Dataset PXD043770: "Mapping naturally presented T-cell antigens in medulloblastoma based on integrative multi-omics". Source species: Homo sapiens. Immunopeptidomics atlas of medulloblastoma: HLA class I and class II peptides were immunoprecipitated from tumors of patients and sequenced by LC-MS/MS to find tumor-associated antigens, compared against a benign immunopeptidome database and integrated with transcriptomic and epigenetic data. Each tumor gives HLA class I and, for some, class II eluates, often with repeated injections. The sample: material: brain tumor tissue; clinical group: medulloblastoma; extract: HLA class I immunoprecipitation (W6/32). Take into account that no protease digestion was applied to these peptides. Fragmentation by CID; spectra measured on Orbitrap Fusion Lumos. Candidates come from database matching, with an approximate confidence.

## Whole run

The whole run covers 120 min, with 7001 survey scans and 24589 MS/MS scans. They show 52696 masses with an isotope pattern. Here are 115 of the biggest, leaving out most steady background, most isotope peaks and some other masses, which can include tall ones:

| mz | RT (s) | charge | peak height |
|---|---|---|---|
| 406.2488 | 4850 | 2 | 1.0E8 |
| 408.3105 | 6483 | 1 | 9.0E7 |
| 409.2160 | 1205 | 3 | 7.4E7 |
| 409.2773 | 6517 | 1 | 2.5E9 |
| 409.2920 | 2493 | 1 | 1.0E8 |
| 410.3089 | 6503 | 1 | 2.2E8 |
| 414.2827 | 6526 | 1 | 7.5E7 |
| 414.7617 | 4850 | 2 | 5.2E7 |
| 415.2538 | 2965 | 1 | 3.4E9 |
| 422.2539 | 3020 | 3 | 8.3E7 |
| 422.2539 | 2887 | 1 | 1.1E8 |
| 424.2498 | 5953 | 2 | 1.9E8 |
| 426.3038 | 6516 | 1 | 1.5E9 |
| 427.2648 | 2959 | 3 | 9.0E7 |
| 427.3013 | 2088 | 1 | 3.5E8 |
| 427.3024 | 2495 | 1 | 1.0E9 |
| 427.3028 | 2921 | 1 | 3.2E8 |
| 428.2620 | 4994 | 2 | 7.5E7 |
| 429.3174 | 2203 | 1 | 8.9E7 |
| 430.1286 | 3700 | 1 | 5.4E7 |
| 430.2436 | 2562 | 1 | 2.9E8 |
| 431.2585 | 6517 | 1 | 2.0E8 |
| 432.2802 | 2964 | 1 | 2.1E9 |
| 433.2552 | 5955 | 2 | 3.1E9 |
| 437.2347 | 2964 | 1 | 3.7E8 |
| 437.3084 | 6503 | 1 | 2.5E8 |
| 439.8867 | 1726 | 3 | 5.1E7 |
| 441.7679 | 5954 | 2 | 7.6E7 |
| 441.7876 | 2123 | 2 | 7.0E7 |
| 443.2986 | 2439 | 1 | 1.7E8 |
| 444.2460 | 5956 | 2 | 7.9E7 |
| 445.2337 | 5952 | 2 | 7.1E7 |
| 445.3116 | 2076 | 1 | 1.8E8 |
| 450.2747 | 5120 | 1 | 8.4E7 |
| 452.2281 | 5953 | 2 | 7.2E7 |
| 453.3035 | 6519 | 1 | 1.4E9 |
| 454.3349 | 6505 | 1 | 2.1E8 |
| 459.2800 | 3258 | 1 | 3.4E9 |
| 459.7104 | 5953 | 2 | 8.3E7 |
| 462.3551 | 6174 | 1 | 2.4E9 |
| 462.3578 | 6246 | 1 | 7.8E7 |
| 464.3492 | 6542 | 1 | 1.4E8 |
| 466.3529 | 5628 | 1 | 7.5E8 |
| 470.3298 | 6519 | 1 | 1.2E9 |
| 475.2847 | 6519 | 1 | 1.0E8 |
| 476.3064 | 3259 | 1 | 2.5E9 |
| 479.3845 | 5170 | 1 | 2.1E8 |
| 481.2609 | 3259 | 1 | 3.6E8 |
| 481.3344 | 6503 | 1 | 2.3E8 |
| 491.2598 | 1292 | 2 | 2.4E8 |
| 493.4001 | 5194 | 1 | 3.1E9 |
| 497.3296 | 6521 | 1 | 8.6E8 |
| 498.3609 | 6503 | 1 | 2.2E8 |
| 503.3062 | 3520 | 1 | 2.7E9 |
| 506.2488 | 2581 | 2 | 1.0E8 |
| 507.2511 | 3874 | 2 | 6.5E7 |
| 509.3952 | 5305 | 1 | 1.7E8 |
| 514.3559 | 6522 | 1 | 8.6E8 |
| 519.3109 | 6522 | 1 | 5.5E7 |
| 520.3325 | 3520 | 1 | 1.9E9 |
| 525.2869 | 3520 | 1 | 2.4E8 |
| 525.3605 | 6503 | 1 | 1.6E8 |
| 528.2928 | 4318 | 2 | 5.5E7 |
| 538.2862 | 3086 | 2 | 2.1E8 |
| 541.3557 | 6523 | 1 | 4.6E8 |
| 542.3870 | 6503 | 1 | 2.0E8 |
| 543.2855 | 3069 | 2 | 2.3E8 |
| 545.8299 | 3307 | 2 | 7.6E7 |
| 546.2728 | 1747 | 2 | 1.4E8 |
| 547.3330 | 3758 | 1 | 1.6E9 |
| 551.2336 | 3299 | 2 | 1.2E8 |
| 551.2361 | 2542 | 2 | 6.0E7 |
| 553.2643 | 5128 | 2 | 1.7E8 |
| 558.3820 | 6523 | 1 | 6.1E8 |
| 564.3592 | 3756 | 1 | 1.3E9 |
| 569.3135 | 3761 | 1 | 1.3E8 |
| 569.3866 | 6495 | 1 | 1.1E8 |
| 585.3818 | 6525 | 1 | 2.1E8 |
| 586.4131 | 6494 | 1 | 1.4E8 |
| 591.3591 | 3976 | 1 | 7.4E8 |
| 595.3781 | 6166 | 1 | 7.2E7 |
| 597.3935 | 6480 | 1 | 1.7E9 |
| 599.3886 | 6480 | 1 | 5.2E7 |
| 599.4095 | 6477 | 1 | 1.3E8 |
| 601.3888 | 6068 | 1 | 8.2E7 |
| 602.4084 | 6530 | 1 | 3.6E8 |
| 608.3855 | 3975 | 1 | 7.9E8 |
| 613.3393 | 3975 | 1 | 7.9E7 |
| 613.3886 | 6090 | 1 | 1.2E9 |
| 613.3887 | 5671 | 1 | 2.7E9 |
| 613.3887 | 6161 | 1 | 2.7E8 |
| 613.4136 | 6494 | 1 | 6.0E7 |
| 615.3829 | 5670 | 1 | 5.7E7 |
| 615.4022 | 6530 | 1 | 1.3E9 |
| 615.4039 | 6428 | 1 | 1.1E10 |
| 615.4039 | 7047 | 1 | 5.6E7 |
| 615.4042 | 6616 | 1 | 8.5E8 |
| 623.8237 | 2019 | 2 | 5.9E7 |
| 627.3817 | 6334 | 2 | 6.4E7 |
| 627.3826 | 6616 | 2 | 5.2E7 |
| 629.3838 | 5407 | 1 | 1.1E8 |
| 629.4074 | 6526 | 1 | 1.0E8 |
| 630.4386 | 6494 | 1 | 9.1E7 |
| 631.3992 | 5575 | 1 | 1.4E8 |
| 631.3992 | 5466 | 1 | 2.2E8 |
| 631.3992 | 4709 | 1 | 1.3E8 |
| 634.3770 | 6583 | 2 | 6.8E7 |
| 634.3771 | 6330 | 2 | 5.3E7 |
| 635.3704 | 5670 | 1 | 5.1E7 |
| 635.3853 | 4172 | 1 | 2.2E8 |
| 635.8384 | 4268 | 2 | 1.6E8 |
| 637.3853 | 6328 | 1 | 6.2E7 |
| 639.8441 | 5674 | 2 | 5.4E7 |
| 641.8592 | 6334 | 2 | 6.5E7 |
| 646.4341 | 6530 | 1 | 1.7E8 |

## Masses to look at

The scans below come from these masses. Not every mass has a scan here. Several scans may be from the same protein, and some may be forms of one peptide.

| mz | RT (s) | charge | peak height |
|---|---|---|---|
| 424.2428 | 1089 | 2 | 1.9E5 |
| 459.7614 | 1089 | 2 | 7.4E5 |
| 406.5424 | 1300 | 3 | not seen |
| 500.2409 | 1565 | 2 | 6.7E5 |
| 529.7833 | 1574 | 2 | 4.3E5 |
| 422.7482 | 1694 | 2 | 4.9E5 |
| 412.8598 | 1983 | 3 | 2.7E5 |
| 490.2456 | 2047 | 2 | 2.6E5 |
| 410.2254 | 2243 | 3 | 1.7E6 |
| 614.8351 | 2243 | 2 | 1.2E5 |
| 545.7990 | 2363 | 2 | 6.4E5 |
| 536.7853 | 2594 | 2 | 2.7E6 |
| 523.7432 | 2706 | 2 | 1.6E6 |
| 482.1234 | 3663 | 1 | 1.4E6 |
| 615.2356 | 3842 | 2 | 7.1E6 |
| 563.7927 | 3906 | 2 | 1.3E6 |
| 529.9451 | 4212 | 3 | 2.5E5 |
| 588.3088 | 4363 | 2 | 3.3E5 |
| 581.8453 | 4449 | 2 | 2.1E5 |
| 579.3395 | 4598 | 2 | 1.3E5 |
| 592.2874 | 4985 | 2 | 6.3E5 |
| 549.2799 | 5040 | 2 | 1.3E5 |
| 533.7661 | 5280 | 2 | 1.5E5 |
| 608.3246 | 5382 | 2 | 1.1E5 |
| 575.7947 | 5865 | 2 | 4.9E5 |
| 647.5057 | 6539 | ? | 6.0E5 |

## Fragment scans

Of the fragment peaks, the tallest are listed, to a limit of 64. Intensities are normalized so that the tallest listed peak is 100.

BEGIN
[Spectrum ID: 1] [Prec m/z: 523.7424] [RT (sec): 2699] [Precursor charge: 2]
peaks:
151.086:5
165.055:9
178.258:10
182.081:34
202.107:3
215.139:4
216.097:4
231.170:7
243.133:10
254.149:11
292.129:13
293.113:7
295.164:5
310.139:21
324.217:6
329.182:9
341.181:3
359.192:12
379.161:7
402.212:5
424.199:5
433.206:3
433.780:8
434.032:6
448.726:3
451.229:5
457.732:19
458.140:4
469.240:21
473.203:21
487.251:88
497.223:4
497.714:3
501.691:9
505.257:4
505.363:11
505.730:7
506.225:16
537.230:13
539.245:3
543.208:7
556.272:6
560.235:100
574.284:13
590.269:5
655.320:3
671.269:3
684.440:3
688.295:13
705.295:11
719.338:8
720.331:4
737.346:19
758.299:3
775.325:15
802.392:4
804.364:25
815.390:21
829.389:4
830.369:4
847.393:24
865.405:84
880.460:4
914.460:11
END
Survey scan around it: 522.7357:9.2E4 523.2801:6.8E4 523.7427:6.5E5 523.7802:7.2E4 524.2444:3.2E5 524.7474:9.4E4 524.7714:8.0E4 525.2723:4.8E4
Peptide matches:
1. GTLSQSYQY (confident, 99%)
Source protein: Protocadherin beta-15 (PCDHB15, Q9Y5E8) (or a close relative)
Ion assignments: 182.081 is y1 | 215.139 is internal TL | 216.097 is internal SQ | 254.149 is b3-H2O | 292.129 is y2-H2O | 293.113 is y2-NH3 | 310.139 is y2 | 329.182 is internal LSQ | 341.181 is b4-H2O | 359.192 is b4 | 379.161 is internal QSY | 469.240 is b5-H2O | 473.203 is y3 | 487.251 is b5 | 543.208 is y4-NH3 | 556.272 is b6-H2O | 560.235 is y4 | 574.284 is b6 | 671.269 is y5-NH3 | 688.295 is y5 | 719.338 is b7-H2O | 737.346 is b7 | 758.299 is y6-NH3 | 775.325 is y6 | 847.393 is b8-H2O | 865.405 is b8

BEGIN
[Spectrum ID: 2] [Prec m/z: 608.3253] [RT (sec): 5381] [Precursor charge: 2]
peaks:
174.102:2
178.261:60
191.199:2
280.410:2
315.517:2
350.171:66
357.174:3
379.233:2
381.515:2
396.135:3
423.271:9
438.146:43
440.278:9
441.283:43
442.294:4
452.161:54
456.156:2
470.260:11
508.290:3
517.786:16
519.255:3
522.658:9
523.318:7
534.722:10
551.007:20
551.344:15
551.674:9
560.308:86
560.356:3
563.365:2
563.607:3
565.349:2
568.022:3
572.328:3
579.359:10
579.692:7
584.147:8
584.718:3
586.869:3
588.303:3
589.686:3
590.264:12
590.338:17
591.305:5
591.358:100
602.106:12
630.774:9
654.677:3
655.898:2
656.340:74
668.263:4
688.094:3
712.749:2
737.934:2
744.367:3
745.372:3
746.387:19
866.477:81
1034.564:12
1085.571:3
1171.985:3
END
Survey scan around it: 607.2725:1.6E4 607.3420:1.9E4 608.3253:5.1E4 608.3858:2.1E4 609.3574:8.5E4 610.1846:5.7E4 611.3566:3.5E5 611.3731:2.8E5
Peptide matches:
1. QEVLWPLPAY (confident, 99%)
Source protein: Dolichol-phosphate mannosyltransferase subunit 3 (DPM3, Q9P2X0)
Ion assignments: 350.171 is y3 | 357.174 is b3 | 379.233 is internal PLPA | 470.260 is b4 | 560.308 is y5 | 656.340 is b5 | 746.387 is y6 | 866.477 is b7 | 1034.564 is b9

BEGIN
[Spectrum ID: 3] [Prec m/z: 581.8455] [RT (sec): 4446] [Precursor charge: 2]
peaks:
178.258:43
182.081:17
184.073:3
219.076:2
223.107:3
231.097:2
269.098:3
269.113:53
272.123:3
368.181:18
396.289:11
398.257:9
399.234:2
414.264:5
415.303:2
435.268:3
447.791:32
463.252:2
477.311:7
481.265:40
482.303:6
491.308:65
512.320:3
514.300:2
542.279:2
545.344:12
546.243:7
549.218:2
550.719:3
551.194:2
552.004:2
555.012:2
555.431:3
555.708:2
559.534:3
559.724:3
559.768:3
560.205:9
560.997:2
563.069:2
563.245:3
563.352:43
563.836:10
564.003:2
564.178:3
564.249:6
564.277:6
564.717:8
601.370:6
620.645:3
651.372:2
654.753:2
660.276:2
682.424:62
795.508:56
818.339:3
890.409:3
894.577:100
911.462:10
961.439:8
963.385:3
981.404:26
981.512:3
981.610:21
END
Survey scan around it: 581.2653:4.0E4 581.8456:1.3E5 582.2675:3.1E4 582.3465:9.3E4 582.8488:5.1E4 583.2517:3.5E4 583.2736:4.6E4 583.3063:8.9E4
Peptide matches:
1. REILGIIVSY (confident, 99%)
Source protein: Beta-arrestin-1 (ARRB1, P49407)
Ion assignments: 182.081 is y1 | 269.113 is y2 | 368.181 is y3 | 398.257 is b7^2 | 399.234 is b3 | 447.791 is b8^2 | 463.252 is y4-H2O | 481.265 is y4 | 482.303 is b9-H2O^2 | 491.308 is b9^2 | 512.320 is b4 | 651.372 is y6 | 682.424 is b6 | 795.508 is b7 | 894.577 is b8 | 981.610 is b9

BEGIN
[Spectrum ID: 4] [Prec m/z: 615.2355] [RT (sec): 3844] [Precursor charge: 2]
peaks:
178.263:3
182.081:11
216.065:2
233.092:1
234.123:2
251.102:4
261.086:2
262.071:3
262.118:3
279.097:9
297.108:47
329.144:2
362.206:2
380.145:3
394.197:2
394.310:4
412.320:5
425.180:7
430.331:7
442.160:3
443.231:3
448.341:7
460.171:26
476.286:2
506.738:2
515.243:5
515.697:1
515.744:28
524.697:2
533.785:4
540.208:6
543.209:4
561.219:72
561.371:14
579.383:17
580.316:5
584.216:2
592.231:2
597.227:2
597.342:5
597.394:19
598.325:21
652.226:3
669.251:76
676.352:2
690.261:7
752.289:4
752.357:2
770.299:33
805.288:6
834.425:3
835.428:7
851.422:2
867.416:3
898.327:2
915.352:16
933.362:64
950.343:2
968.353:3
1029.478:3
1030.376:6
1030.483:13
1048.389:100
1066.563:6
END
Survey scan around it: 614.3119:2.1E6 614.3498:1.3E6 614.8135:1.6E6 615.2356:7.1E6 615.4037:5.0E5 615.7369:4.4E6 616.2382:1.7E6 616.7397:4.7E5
Peptide matches:
1. NFYDETYDY (confident, 99%)
Source protein: Heterogeneous nuclear ribonucleoprotein K (HNRNPK, P61978)
Ion assignments: 182.081 is y1 | 234.123 is a2 | 262.118 is b2 | 279.097 is y2-H2O | 297.108 is y2 | 380.145 is internal TYD | 425.180 is b3 | 442.160 is y3-H2O | 460.171 is y3 | 540.208 is b4 | 543.209 is y4-H2O | 561.219 is y4 | 652.226 is b5-NH3 | 669.251 is b5 | 690.261 is y5 | 752.289 is b6-H2O | 770.299 is b6 | 805.288 is y6 | 915.352 is b7-H2O | 933.362 is b7 | 950.343 is y7-H2O | 968.353 is y7 | 1030.376 is b8-H2O | 1048.389 is b8

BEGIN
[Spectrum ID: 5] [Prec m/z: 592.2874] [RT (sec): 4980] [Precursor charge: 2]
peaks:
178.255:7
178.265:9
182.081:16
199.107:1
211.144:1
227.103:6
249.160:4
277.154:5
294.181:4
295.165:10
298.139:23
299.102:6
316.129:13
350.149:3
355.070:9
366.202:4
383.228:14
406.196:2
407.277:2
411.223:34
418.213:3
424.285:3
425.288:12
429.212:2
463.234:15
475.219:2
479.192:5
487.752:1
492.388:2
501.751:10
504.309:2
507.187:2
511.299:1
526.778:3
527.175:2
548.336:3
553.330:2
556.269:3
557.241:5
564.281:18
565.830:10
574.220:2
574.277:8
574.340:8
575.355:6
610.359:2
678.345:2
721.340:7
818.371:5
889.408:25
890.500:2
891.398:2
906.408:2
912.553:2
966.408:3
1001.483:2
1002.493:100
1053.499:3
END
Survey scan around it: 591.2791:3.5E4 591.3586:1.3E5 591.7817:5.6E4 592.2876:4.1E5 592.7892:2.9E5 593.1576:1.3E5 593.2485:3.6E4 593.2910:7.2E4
Peptide matches:
1. LYWEPEALY (confident, 99%)
Source protein: Ankyrin repeat- and BTB/POZ domain-containing protein 3 (ABTB3, A6QL63)
Ion assignments: 182.081 is y1 | 199.107 is internal EP-CO | 227.103 is internal EP | 249.160 is a2 | 277.154 is b2 | 295.165 is y2 | 298.139 is internal PEA | 316.129 is internal WE | 350.149 is internal YW | 366.202 is y3 | 411.223 is internal PEAL | 463.234 is b3 | 479.192 is internal YWE | 721.340 is y6 | 818.371 is b6 | 889.408 is b7 | 1002.493 is b8

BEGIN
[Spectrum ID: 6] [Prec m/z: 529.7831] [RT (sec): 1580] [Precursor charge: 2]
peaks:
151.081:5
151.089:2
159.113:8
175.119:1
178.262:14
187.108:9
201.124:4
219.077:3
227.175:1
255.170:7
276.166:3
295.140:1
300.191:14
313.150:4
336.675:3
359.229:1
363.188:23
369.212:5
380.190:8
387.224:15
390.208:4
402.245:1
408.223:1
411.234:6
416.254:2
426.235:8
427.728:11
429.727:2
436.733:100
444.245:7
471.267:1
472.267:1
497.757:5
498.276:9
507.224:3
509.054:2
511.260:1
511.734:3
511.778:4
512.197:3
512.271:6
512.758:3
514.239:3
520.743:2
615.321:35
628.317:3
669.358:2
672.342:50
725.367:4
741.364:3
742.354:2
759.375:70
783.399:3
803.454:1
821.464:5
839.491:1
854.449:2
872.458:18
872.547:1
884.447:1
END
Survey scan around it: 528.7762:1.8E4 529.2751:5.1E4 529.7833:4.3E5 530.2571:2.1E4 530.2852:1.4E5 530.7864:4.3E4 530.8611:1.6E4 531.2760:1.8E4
Peptide matches:
1. SVISGPQNTR (confident, 99%)
Source protein: Zinc finger protein 292 (ZNF292, O60281)
Ion assignments: 159.113 is a2 | 175.119 is y1 | 187.108 is b2 | 201.124 is internal IS | 276.166 is y2 | 300.191 is b3 | 336.675 is y6^2 | 359.229 is a4 | 369.212 is b4-H2O | 380.190 is y7^2 | 387.224 is b4 | 390.208 is y3 | 426.235 is b5-H2O | 427.728 is y8-H2O^2 | 436.733 is y8^2 | 444.245 is b5 | 615.321 is y5 | 669.358 is b7 | 672.342 is y6 | 741.364 is y7-H2O | 742.354 is y7-NH3 | 759.375 is y7 | 783.399 is b8 | 854.449 is y8-H2O | 872.458 is y8 | 884.447 is b9

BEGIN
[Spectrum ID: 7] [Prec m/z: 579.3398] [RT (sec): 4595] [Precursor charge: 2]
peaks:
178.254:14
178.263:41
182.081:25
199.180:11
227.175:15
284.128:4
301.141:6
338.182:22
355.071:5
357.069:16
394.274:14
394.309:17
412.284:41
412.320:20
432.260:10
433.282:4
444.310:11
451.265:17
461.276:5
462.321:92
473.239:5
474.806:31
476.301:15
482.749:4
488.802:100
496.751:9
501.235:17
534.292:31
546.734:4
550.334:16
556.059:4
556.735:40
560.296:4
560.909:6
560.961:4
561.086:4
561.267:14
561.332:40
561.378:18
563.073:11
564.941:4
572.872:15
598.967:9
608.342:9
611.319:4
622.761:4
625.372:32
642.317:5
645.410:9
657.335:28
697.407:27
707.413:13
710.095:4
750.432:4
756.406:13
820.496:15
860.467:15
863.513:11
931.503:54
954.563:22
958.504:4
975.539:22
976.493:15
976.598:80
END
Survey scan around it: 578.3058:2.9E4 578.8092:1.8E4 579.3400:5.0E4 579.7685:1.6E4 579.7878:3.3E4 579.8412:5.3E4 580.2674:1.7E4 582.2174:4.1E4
Peptide matches:
1. LIAYFVLRY (confident, 99%)
Source protein: ATP-binding cassette sub-family G member 1 (ABCG1, P45844)
Ion assignments: 182.081 is y1 | 199.180 is a2 | 227.175 is b2 | 338.182 is y2 | 433.282 is a4 | 451.265 is y3 | 461.276 is b4 | 488.802 is b8^2 | 550.334 is y4 | 608.342 is b5 | 697.407 is y5 | 707.413 is b6 | 820.496 is b7 | 860.467 is y6 | 931.503 is y7 | 976.598 is b8

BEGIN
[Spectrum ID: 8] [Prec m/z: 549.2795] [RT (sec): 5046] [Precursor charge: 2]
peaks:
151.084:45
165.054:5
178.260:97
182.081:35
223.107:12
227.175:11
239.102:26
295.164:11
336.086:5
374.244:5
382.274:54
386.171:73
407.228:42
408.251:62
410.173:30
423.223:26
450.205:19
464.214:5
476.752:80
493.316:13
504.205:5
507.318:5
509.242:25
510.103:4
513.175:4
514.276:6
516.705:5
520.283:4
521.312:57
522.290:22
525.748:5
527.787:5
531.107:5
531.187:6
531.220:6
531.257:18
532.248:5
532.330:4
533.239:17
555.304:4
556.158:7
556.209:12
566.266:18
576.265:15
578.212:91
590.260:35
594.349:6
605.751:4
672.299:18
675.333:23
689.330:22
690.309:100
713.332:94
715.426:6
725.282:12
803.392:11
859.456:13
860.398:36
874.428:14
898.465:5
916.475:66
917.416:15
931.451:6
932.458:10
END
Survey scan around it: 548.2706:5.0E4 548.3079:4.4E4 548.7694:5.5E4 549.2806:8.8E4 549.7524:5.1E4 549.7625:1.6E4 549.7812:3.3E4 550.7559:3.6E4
Peptide matches:
1. SEWTSVLLY (confident, 99%)
Source protein: Anoctamin-10 (ANO10, Q9NW15)
Ion assignments: 182.081 is y1 | 295.164 is y2 | 408.251 is y3 | 504.205 is b4 | 507.318 is y4 | 594.349 is y5 | 672.299 is b6-H2O | 690.309 is b6 | 803.392 is b7 | 898.465 is b8-H2O | 916.475 is b8
Probably mixed in: YVM(ox)VGFFGY [z=2] - 239.102 is y2 | 386.171 is y3 | 410.173 is b3 | 509.242 is b4 | 533.239 is y4 | 566.266 is b5 | 590.260 is y5 | 689.330 is y6 | 713.332 is b6 | 860.398 is b7 | 917.416 is b8

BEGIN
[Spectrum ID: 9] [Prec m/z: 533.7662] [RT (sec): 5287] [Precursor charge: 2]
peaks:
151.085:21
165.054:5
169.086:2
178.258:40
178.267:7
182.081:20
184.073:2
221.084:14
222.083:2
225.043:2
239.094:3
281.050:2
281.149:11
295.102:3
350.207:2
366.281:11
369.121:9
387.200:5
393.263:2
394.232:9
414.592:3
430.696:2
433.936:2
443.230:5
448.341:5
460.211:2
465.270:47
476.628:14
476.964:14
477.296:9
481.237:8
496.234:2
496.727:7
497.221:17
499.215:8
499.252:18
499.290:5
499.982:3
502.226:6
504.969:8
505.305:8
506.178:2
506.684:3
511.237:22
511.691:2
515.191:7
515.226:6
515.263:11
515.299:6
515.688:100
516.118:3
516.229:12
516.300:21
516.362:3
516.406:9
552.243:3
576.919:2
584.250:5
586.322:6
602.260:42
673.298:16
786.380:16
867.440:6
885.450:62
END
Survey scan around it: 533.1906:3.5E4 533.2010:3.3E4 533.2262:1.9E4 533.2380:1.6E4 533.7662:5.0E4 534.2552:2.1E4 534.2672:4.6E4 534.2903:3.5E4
Peptide matches:
1. FSFGYALVY (confident, 98%)
Source protein: Solute carrier family 2, facilitated glucose transporter member 6 (SLC2A6, Q9UGQ3)
Ion assignments: 182.081 is y1 | 281.149 is y2 | 394.232 is y3 | 465.270 is y4 | 584.250 is b5-H2O | 602.260 is b5 | 673.298 is b6 | 786.380 is b7 | 867.440 is b8-H2O | 885.450 is b8

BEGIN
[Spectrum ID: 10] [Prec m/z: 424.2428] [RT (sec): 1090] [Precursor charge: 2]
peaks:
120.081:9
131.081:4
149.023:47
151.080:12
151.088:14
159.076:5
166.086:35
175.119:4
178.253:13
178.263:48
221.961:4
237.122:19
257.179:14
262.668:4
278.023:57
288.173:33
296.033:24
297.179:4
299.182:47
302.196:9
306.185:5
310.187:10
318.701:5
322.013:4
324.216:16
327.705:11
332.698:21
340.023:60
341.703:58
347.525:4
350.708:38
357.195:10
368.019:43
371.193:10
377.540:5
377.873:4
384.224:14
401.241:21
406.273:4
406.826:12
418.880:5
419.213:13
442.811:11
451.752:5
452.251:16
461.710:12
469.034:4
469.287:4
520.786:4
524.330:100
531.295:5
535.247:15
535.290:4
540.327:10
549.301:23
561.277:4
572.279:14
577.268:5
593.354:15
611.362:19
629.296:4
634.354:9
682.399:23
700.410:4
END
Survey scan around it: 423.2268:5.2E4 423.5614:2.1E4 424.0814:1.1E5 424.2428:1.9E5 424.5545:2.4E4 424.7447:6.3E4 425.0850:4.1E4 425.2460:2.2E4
Peptide matches:
1. AARPKSAF (confident, 99%)
Source protein: Melanoma-associated antigen D1 (MAGED1, Q9Y5V3)
Ion assignments: 120.081 is imm(F) | 166.086 is y1 | 237.122 is y2 | 262.668 is b5^2 | 297.179 is b6-H2O^2 | 299.182 is b3 | 306.185 is b6^2 | 332.698 is b7-H2O^2 | 341.703 is b7^2 | 384.224 is internal PKSA | 452.251 is y4 | 469.287 is internal RPKS | 524.330 is b5 | 531.295 is y5-H2O | 549.301 is y5 | 593.354 is b6-H2O | 611.362 is b6 | 682.399 is b7

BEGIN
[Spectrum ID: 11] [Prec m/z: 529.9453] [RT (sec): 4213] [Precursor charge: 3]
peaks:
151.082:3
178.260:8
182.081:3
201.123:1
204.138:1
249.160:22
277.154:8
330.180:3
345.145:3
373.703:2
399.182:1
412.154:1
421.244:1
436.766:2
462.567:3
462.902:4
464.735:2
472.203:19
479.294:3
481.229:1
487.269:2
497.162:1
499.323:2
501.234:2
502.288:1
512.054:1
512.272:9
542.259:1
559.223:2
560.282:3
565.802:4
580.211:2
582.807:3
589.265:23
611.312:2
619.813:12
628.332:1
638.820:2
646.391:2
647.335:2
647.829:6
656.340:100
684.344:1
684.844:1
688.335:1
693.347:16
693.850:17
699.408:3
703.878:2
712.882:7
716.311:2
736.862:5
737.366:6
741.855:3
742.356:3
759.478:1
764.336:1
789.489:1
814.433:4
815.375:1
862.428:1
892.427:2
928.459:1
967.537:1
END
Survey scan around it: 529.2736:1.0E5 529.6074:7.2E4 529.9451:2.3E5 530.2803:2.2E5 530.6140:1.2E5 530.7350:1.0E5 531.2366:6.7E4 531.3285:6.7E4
Peptide matches:
1. YIFNHVDIKIYY (confident, 99%)
Source protein: Transmembrane 9 superfamily member 2 (TM9SF2, Q99805)
Ion assignments: 182.081 is y1 | 249.160 is a2 | 277.154 is b2 | 345.145 is y2 | 565.802 is b9^2 | 582.807 is y9^2 | 647.335 is y10-H2O^2 | 647.829 is y10-NH3^2 | 656.340 is y10^2 | 699.408 is y5 | 703.878 is b11^2 | 712.882 is y11^2 | 814.433 is y6

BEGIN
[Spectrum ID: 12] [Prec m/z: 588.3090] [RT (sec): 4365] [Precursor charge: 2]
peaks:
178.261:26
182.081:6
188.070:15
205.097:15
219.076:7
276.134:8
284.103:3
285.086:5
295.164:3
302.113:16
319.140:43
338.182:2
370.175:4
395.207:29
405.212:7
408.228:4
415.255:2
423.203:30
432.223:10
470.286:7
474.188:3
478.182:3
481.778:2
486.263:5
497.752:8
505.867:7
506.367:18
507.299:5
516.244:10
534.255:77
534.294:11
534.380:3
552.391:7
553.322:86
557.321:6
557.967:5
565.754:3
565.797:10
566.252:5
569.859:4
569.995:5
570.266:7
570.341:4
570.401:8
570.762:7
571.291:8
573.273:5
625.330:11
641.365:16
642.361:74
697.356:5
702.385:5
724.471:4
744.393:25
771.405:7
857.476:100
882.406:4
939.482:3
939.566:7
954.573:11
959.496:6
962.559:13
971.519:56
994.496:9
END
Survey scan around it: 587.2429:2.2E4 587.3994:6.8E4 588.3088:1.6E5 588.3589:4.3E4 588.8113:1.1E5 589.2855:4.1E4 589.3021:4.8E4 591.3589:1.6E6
Peptide matches:
1. KEFEPLLNW (confident, 99%)
Source protein: Endoplasmin (HSP90B1, P14625)
Ion assignments: 205.097 is y1 | 302.113 is y2-NH3 | 319.140 is y2 | 405.212 is b3 | 432.223 is y3 | 486.263 is b8^2 | 516.244 is b4-H2O | 534.255 is b4 | 625.330 is y5-NH3 | 642.361 is y5 | 744.393 is b6 | 771.405 is y6 | 857.476 is b7 | 971.519 is b8

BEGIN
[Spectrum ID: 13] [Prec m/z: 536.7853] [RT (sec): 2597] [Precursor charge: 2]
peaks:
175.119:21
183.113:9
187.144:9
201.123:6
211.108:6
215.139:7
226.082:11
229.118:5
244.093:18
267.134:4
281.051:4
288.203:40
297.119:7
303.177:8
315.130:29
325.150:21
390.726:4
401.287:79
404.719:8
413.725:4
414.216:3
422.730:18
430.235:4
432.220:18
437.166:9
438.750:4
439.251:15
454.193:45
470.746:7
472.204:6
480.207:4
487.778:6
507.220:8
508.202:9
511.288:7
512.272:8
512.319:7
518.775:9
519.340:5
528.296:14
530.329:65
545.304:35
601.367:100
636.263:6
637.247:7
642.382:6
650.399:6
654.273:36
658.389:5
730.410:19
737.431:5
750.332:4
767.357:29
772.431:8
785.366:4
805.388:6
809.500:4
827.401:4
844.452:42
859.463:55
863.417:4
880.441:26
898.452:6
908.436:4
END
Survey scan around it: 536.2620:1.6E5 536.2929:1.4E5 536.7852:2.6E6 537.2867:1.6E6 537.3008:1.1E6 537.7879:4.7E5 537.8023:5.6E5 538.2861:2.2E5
Peptide matches:
1. EVNEAELLR (confident, 99%)
Source protein: Caveolae-associated protein 1 (CAVIN1, Q6NZI2)
Ion assignments: 175.119 is y1 | 201.123 is a2 | 211.108 is b2-H2O | 226.082 is internal NE-H2O | 229.118 is b2 | 244.093 is internal NE | 288.203 is y2 | 297.119 is internal NEA-H2O | 315.130 is internal NEA | 325.150 is b3-H2O | 401.287 is y3 | 413.725 is y7-H2O^2 | 414.216 is y7-NH3^2 | 422.730 is y7^2 | 454.193 is b4-H2O | 472.204 is b4 | 512.319 is y4-H2O | 530.329 is y4 | 601.367 is y5 | 654.273 is b6-H2O | 730.410 is y6 | 767.357 is b7-H2O | 785.366 is b7 | 844.452 is y7 | 880.441 is b8-H2O | 898.452 is b8

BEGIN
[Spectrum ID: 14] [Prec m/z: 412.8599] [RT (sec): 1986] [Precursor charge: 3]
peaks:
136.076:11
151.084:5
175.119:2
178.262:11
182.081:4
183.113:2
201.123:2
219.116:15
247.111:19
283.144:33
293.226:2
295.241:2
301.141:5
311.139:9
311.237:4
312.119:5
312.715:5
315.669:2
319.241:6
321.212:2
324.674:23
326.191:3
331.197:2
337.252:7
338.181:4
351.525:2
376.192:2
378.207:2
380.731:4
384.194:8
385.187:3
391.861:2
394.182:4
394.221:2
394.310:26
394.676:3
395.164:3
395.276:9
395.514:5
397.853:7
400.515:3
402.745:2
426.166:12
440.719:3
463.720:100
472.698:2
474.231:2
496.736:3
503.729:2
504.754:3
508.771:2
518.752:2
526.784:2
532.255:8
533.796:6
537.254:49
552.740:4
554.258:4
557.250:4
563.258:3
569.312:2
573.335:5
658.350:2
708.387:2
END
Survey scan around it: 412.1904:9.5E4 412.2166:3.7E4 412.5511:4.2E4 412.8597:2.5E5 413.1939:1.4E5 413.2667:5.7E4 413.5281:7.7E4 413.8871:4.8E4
Peptide matches:
1. YFDTRSERY (confident, 99%)
Source protein: Microtubule-associated serine/threonine-protein kinase 3 (MAST3, O60307) (or a close relative)
Ion assignments: 136.076 is imm(Y) | 182.081 is y1 | 283.144 is a2 | 311.139 is b2 | 338.181 is y2 | 426.166 is b3 | 463.720 is y7^2 | 474.231 is internal TRSE | 537.254 is y8^2 | 554.258 is y4

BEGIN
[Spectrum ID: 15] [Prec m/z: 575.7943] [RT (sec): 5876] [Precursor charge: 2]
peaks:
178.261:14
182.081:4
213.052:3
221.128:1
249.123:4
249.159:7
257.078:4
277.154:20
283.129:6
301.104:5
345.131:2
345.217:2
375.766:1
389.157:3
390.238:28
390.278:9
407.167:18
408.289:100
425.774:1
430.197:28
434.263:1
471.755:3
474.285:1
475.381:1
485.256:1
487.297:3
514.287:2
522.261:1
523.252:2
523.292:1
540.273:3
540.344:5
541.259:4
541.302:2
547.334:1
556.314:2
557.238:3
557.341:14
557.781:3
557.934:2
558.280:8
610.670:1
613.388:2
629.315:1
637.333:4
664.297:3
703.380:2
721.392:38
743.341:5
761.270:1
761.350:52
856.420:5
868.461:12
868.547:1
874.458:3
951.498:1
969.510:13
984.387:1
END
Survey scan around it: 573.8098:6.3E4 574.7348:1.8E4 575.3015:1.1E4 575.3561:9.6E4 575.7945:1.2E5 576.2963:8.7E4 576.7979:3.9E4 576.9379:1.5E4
Peptide matches:
1. LYLPSFFTY (confident, 99%)
Source protein: Mitochondrial carrier homolog 1 (MTCH1, Q9NZJ7)
Ion assignments: 182.081 is y1 | 221.128 is internal FT-CO | 249.123 is internal FT | 249.159 is a2 | 277.154 is b2 | 283.129 is y2 | 390.238 is b3 | 430.197 is y3 | 556.314 is b5-H2O | 664.297 is y5 | 703.380 is b6-H2O | 721.392 is b6 | 743.341 is y6-H2O | 761.350 is y6 | 856.420 is y7-H2O | 868.461 is b7 | 951.498 is b8-H2O | 969.510 is b8

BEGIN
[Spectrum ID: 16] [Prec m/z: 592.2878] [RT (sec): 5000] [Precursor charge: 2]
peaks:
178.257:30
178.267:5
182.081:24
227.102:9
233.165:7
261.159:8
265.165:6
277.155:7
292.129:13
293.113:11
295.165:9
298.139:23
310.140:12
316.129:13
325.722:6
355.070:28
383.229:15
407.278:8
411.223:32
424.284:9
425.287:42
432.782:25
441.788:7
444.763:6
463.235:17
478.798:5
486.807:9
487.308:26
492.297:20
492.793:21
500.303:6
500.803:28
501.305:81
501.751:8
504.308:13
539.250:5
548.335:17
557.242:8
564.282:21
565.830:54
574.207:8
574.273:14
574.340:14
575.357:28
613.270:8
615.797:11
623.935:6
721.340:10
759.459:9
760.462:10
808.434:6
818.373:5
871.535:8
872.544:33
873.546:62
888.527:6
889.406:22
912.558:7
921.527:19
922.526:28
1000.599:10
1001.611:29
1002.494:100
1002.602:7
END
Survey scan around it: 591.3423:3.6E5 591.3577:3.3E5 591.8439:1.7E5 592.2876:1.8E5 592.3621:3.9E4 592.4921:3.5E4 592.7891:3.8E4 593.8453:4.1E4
Same precursor as scan 5 and at about the same time. The peaks in common include scan 5's b2, b3, b6, b7, b8, y1, y2 and y6.
Peptide matches:
1. LYWEPEALY (confident, 99%)
Source protein: Ankyrin repeat- and BTB/POZ domain-containing protein 3 (ABTB3, A6QL63)
Ion assignments: 182.081 is y1 | 277.155 is b2 | 295.165 is y2 | 463.235 is b3 | 721.340 is y6 | 818.373 is b6 | 889.406 is b7 | 1002.494 is b8

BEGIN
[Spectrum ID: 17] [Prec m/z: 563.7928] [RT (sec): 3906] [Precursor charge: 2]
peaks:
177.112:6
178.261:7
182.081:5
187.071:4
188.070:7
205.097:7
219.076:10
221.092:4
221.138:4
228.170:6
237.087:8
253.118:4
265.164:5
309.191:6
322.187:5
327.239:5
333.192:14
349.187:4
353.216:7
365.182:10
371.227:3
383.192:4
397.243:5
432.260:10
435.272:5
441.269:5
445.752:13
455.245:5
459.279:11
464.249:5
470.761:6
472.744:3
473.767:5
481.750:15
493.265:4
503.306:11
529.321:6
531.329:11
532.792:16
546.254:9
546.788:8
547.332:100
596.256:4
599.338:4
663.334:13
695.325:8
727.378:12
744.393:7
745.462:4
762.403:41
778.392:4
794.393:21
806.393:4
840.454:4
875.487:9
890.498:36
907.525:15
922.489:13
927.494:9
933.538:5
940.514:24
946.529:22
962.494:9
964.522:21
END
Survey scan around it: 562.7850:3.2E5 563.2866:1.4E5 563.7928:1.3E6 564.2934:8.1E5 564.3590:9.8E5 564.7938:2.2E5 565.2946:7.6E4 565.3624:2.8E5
Peptide matches:
1. GETVIYVAGAF (probable, 90%)
Source protein: Ethanolamine-phosphate cytidylyltransferase (PCYT2, Q99447)
Ion assignments: 187.071 is b2 | 365.182 is y4 | 464.249 is y5 | 663.334 is b6 | 744.393 is b7-H2O | 762.403 is b7 | 940.514 is y9
Probably mixed in: AESLYEIRF [z=2] - 322.187 is y2 | 435.272 is y3 | 727.378 is y5 | 806.393 is b7 | 927.494 is y7 | 962.494 is b8

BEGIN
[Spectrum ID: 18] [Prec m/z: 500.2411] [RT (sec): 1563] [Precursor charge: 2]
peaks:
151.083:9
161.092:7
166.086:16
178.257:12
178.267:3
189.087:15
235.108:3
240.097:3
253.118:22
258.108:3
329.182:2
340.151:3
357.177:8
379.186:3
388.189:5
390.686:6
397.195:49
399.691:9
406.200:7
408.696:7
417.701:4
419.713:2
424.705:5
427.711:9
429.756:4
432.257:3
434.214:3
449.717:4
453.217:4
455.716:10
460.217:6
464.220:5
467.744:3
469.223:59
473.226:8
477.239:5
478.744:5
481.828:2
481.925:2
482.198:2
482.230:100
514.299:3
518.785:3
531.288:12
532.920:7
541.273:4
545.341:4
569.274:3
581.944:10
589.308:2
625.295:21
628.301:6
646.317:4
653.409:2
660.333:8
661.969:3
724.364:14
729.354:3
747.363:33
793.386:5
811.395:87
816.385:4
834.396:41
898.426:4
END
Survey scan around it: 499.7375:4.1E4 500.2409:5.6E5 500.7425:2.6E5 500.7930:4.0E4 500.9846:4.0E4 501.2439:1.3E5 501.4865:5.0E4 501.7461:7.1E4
Peptide matches:
1. TSSVRESSF (confident, 99%)
Source protein: NADPH--cytochrome P450 reductase (POR, P16435)
Ion assignments: 161.092 is a2 | 166.086 is y1 | 189.087 is b2 | 235.108 is y2-H2O | 253.118 is y2 | 258.108 is b3-H2O | 340.151 is y3 | 357.177 is b4-H2O | 397.195 is y7-H2O^2 | 406.200 is y7^2 | 408.696 is b8-H2O^2 | 417.701 is b8^2 | 449.717 is y8^2 | 460.217 is internal RESS | 531.288 is b5 | 625.295 is y5 | 660.333 is b6 | 724.364 is y6 | 729.354 is b7-H2O | 747.363 is b7 | 793.386 is y7-H2O | 811.395 is y7 | 816.385 is b8-H2O | 834.396 is b8 | 898.426 is y8

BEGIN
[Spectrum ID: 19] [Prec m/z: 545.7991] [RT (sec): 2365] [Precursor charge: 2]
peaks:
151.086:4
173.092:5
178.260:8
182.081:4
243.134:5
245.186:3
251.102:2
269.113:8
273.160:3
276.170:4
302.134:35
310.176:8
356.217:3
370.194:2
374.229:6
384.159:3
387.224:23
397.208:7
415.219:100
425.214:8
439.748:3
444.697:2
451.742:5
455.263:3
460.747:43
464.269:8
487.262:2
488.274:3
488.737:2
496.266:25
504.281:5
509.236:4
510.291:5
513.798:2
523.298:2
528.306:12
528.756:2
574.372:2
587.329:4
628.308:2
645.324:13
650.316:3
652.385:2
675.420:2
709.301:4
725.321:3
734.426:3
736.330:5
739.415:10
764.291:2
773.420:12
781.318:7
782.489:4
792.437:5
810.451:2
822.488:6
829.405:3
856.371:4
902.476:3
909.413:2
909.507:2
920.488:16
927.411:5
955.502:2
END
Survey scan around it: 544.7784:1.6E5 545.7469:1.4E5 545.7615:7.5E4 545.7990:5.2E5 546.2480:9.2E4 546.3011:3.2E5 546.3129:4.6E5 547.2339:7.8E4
Peptide matches:
1. VAFKKTFSY (confident, 99%)
Source protein: T-complex protein 1 subunit eta (CCT7, Q99832)
Ion assignments: 182.081 is y1 | 251.102 is y2-H2O | 269.113 is y2 | 451.742 is y7-H2O^2 | 455.263 is b8^2 | 460.747 is y7^2 | 487.262 is y8-H2O^2 | 496.266 is y8^2 | 574.372 is b5 | 645.324 is y5 | 675.420 is b6 | 773.420 is y6 | 822.488 is b7 | 902.476 is y7-H2O | 920.488 is y7

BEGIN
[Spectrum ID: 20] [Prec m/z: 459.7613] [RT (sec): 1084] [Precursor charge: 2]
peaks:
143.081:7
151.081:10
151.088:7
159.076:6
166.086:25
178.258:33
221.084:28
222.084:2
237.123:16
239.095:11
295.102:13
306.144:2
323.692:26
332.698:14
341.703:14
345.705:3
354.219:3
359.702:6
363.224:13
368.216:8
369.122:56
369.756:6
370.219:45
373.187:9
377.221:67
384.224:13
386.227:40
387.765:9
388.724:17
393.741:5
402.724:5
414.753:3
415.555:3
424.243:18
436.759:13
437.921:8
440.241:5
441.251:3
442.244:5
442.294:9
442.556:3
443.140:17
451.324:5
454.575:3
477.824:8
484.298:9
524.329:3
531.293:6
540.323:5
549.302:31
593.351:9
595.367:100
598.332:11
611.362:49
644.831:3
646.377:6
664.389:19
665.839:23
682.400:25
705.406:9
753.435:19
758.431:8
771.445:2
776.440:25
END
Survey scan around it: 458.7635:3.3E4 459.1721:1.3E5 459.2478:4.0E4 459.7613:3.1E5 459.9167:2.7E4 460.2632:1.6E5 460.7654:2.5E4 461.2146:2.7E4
Relative to scan 10, the neutral mass is about 71.04 Da heavier. Recurring here: that scan's y1, y2 and y5. Moved by the same mass, divided by the ion's charge: that scan's b3 to 370.219 (b4 here), b5 to 595.367 (b6 here), b6 to 682.400 (b7 here), b6^2 to 341.703 (b7^2 here), b7 to 753.435 (b8 here).
Peptide matches:
1. AAARPKSAF (confident, 99%)
Source protein: Melanoma-associated antigen D1 (MAGED1, Q9Y5V3)
Ion assignments: 143.081 is b2 | 159.076 is internal SA | 166.086 is y1 | 237.123 is y2 | 306.144 is y3-H2O | 332.698 is b7-H2O^2 | 341.703 is b7^2 | 368.216 is b8-H2O^2 | 370.219 is b4 | 377.221 is b8^2 | 384.224 is internal PKSA | 388.724 is y7^2 | 424.243 is y8^2 | 531.293 is y5-H2O | 549.302 is y5 | 595.367 is b6 | 664.389 is b7-H2O | 682.400 is b7 | 705.406 is y6 | 753.435 is b8 | 758.431 is y7-H2O | 776.440 is y7

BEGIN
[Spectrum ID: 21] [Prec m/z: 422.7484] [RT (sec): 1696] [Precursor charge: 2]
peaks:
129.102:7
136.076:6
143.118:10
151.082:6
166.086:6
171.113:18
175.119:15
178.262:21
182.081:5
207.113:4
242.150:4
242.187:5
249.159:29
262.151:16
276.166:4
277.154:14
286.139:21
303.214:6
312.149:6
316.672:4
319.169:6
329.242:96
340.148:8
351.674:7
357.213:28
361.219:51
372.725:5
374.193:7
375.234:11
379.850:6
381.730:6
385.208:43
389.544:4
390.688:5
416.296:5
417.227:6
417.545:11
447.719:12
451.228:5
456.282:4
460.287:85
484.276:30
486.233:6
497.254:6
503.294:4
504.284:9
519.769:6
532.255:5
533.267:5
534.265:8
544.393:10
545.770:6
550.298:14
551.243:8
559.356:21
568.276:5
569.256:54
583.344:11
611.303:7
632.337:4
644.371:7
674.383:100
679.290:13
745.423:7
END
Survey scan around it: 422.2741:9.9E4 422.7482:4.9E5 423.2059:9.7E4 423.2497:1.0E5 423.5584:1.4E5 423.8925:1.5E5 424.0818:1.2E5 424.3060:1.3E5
Peptide matches:
1. VADVVVSR (confident, 99%)
Source protein: Fatty acid synthase (FASN, P49327)
Ion assignments: 143.118 is a2 | 171.113 is b2 | 175.119 is y1 | 262.151 is y2 | 286.139 is b3 | 357.213 is a4 | 361.219 is y3 | 385.208 is b4 | 456.282 is a5 | 460.287 is y4 | 484.276 is b5 | 559.356 is y5 | 583.344 is b6 | 674.383 is y6 | 745.423 is y7

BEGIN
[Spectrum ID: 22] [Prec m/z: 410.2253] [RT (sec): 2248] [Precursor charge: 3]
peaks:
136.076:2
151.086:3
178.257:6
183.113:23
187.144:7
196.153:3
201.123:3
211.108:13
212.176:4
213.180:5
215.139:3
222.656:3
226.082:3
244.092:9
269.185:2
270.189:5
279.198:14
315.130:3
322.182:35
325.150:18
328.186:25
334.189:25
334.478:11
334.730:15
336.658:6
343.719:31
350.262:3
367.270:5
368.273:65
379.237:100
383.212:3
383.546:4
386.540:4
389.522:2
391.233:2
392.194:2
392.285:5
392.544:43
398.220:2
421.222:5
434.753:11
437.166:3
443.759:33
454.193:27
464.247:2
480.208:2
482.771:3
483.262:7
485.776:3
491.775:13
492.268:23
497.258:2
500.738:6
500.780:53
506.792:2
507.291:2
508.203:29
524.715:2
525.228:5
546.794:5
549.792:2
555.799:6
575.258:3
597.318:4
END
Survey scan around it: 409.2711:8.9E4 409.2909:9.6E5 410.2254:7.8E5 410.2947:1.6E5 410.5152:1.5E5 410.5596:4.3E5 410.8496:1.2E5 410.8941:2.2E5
Peptide matches:
1. EVNEAELLRR (confident, 99%)
Source protein: Caveolae-associated protein 1 (CAVIN1, Q6NZI2)
Ion assignments: 201.123 is a2 | 211.108 is b2-H2O | 222.656 is y3^2 | 226.082 is internal NE-H2O | 244.092 is internal NE | 279.198 is y4^2 | 315.130 is internal NEA | 325.150 is b3-H2O | 334.189 is y8^3 | 343.719 is y5^2 | 379.237 is y6^2 | 434.753 is y7-H2O^2 | 443.759 is y7^2 | 454.193 is b4-H2O | 491.775 is y8-H2O^2 | 492.268 is y8-NH3^2 | 500.780 is y8^2 | 525.228 is b5-H2O

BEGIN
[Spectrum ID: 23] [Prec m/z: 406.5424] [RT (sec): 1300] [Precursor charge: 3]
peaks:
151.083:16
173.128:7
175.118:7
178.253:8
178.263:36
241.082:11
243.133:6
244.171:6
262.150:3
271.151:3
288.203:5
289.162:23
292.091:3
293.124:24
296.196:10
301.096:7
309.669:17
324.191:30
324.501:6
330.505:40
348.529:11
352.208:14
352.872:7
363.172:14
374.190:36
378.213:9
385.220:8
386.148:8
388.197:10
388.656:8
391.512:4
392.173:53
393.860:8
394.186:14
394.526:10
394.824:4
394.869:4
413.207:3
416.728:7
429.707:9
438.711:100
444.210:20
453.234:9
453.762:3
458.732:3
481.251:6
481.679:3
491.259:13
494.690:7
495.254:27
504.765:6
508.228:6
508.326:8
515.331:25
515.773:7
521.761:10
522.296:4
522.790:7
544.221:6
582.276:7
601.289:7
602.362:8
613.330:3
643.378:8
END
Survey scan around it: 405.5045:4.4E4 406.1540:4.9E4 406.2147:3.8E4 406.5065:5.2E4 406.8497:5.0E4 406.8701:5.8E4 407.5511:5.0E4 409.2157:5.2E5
Peptide matches:
1. EVIEESRAER (confident, 99%)
Source protein: Caveolae-associated protein 1 (CAVIN1, Q6NZI2)
Ion assignments: 175.118 is y1 | 309.669 is y5^2 | 324.191 is b3-H2O | 330.505 is y8^3 | 374.190 is y6^2 | 413.207 is b7-H2O^2 | 429.707 is y7-H2O^2 | 438.711 is y7^2 | 453.234 is b4-H2O | 495.254 is y8^2 | 582.276 is b5-H2O

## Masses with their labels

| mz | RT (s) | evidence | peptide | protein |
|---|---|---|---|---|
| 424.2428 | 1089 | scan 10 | AARPKSAF | MAGED1 |
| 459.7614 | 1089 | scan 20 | AAARPKSAF | MAGED1 |
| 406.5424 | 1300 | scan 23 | EVIEESRAER | CAVIN1 |
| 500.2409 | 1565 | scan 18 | TSSVRESSF | POR |
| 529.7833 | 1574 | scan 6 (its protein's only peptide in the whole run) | SVISGPQNTR | ZNF292 (rests on one peptide) |
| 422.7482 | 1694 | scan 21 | VADVVVSR | FASN |
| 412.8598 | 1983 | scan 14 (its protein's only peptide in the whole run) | YFDTRSERY | MAST3 (or a close relative) (rests on one peptide) |
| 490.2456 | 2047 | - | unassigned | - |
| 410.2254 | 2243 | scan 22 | EVNEAELLRR | CAVIN1 |
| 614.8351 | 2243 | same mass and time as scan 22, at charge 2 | EVNEAELLRR | CAVIN1 |
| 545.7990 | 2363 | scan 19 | VAFKKTFSY | CCT7 |
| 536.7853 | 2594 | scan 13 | EVNEAELLR | CAVIN1 |
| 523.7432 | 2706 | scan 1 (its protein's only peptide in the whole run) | GTLSQSYQY | PCDHB15 (or a close relative) (rests on one peptide) |
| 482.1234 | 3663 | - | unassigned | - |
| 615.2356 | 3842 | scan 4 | NFYDETYDY | HNRNPK |
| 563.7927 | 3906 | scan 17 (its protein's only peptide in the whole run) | GETVIYVAGAF | PCYT2 (rests on one peptide) |
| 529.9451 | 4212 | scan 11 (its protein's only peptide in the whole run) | YIFNHVDIKIYY | TM9SF2 (rests on one peptide) |
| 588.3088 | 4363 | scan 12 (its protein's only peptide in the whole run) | KEFEPLLNW | HSP90B1 (rests on one peptide) |
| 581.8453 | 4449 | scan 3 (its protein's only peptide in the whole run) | REILGIIVSY | ARRB1 (rests on one peptide) |
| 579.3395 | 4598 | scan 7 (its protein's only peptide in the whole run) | LIAYFVLRY | ABCG1 (rests on one peptide) |
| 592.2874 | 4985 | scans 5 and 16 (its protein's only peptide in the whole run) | LYWEPEALY | ABTB3 (rests on one peptide) |
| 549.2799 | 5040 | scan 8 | SEWTSVLLY | ANO10 |
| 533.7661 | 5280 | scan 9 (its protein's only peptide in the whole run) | FSFGYALVY | SLC2A6 (rests on one peptide) |
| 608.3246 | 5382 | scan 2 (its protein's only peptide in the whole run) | QEVLWPLPAY | DPM3 (rests on one peptide) |
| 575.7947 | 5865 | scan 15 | LYLPSFFTY | MTCH1 |
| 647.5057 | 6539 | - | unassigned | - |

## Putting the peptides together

- Scans 10 and 20: 2 peptides of Melanoma-associated antigen D1 (MAGED1, Q9Y5V3). These scans cover residues 70-78 of its 778 residues.
- Scans 13, 22 and 23: 3 peptides of Caveolae-associated protein 1 (CAVIN1, Q6NZI2). These scans cover residues 139-148 and 211-220 of its 390 residues.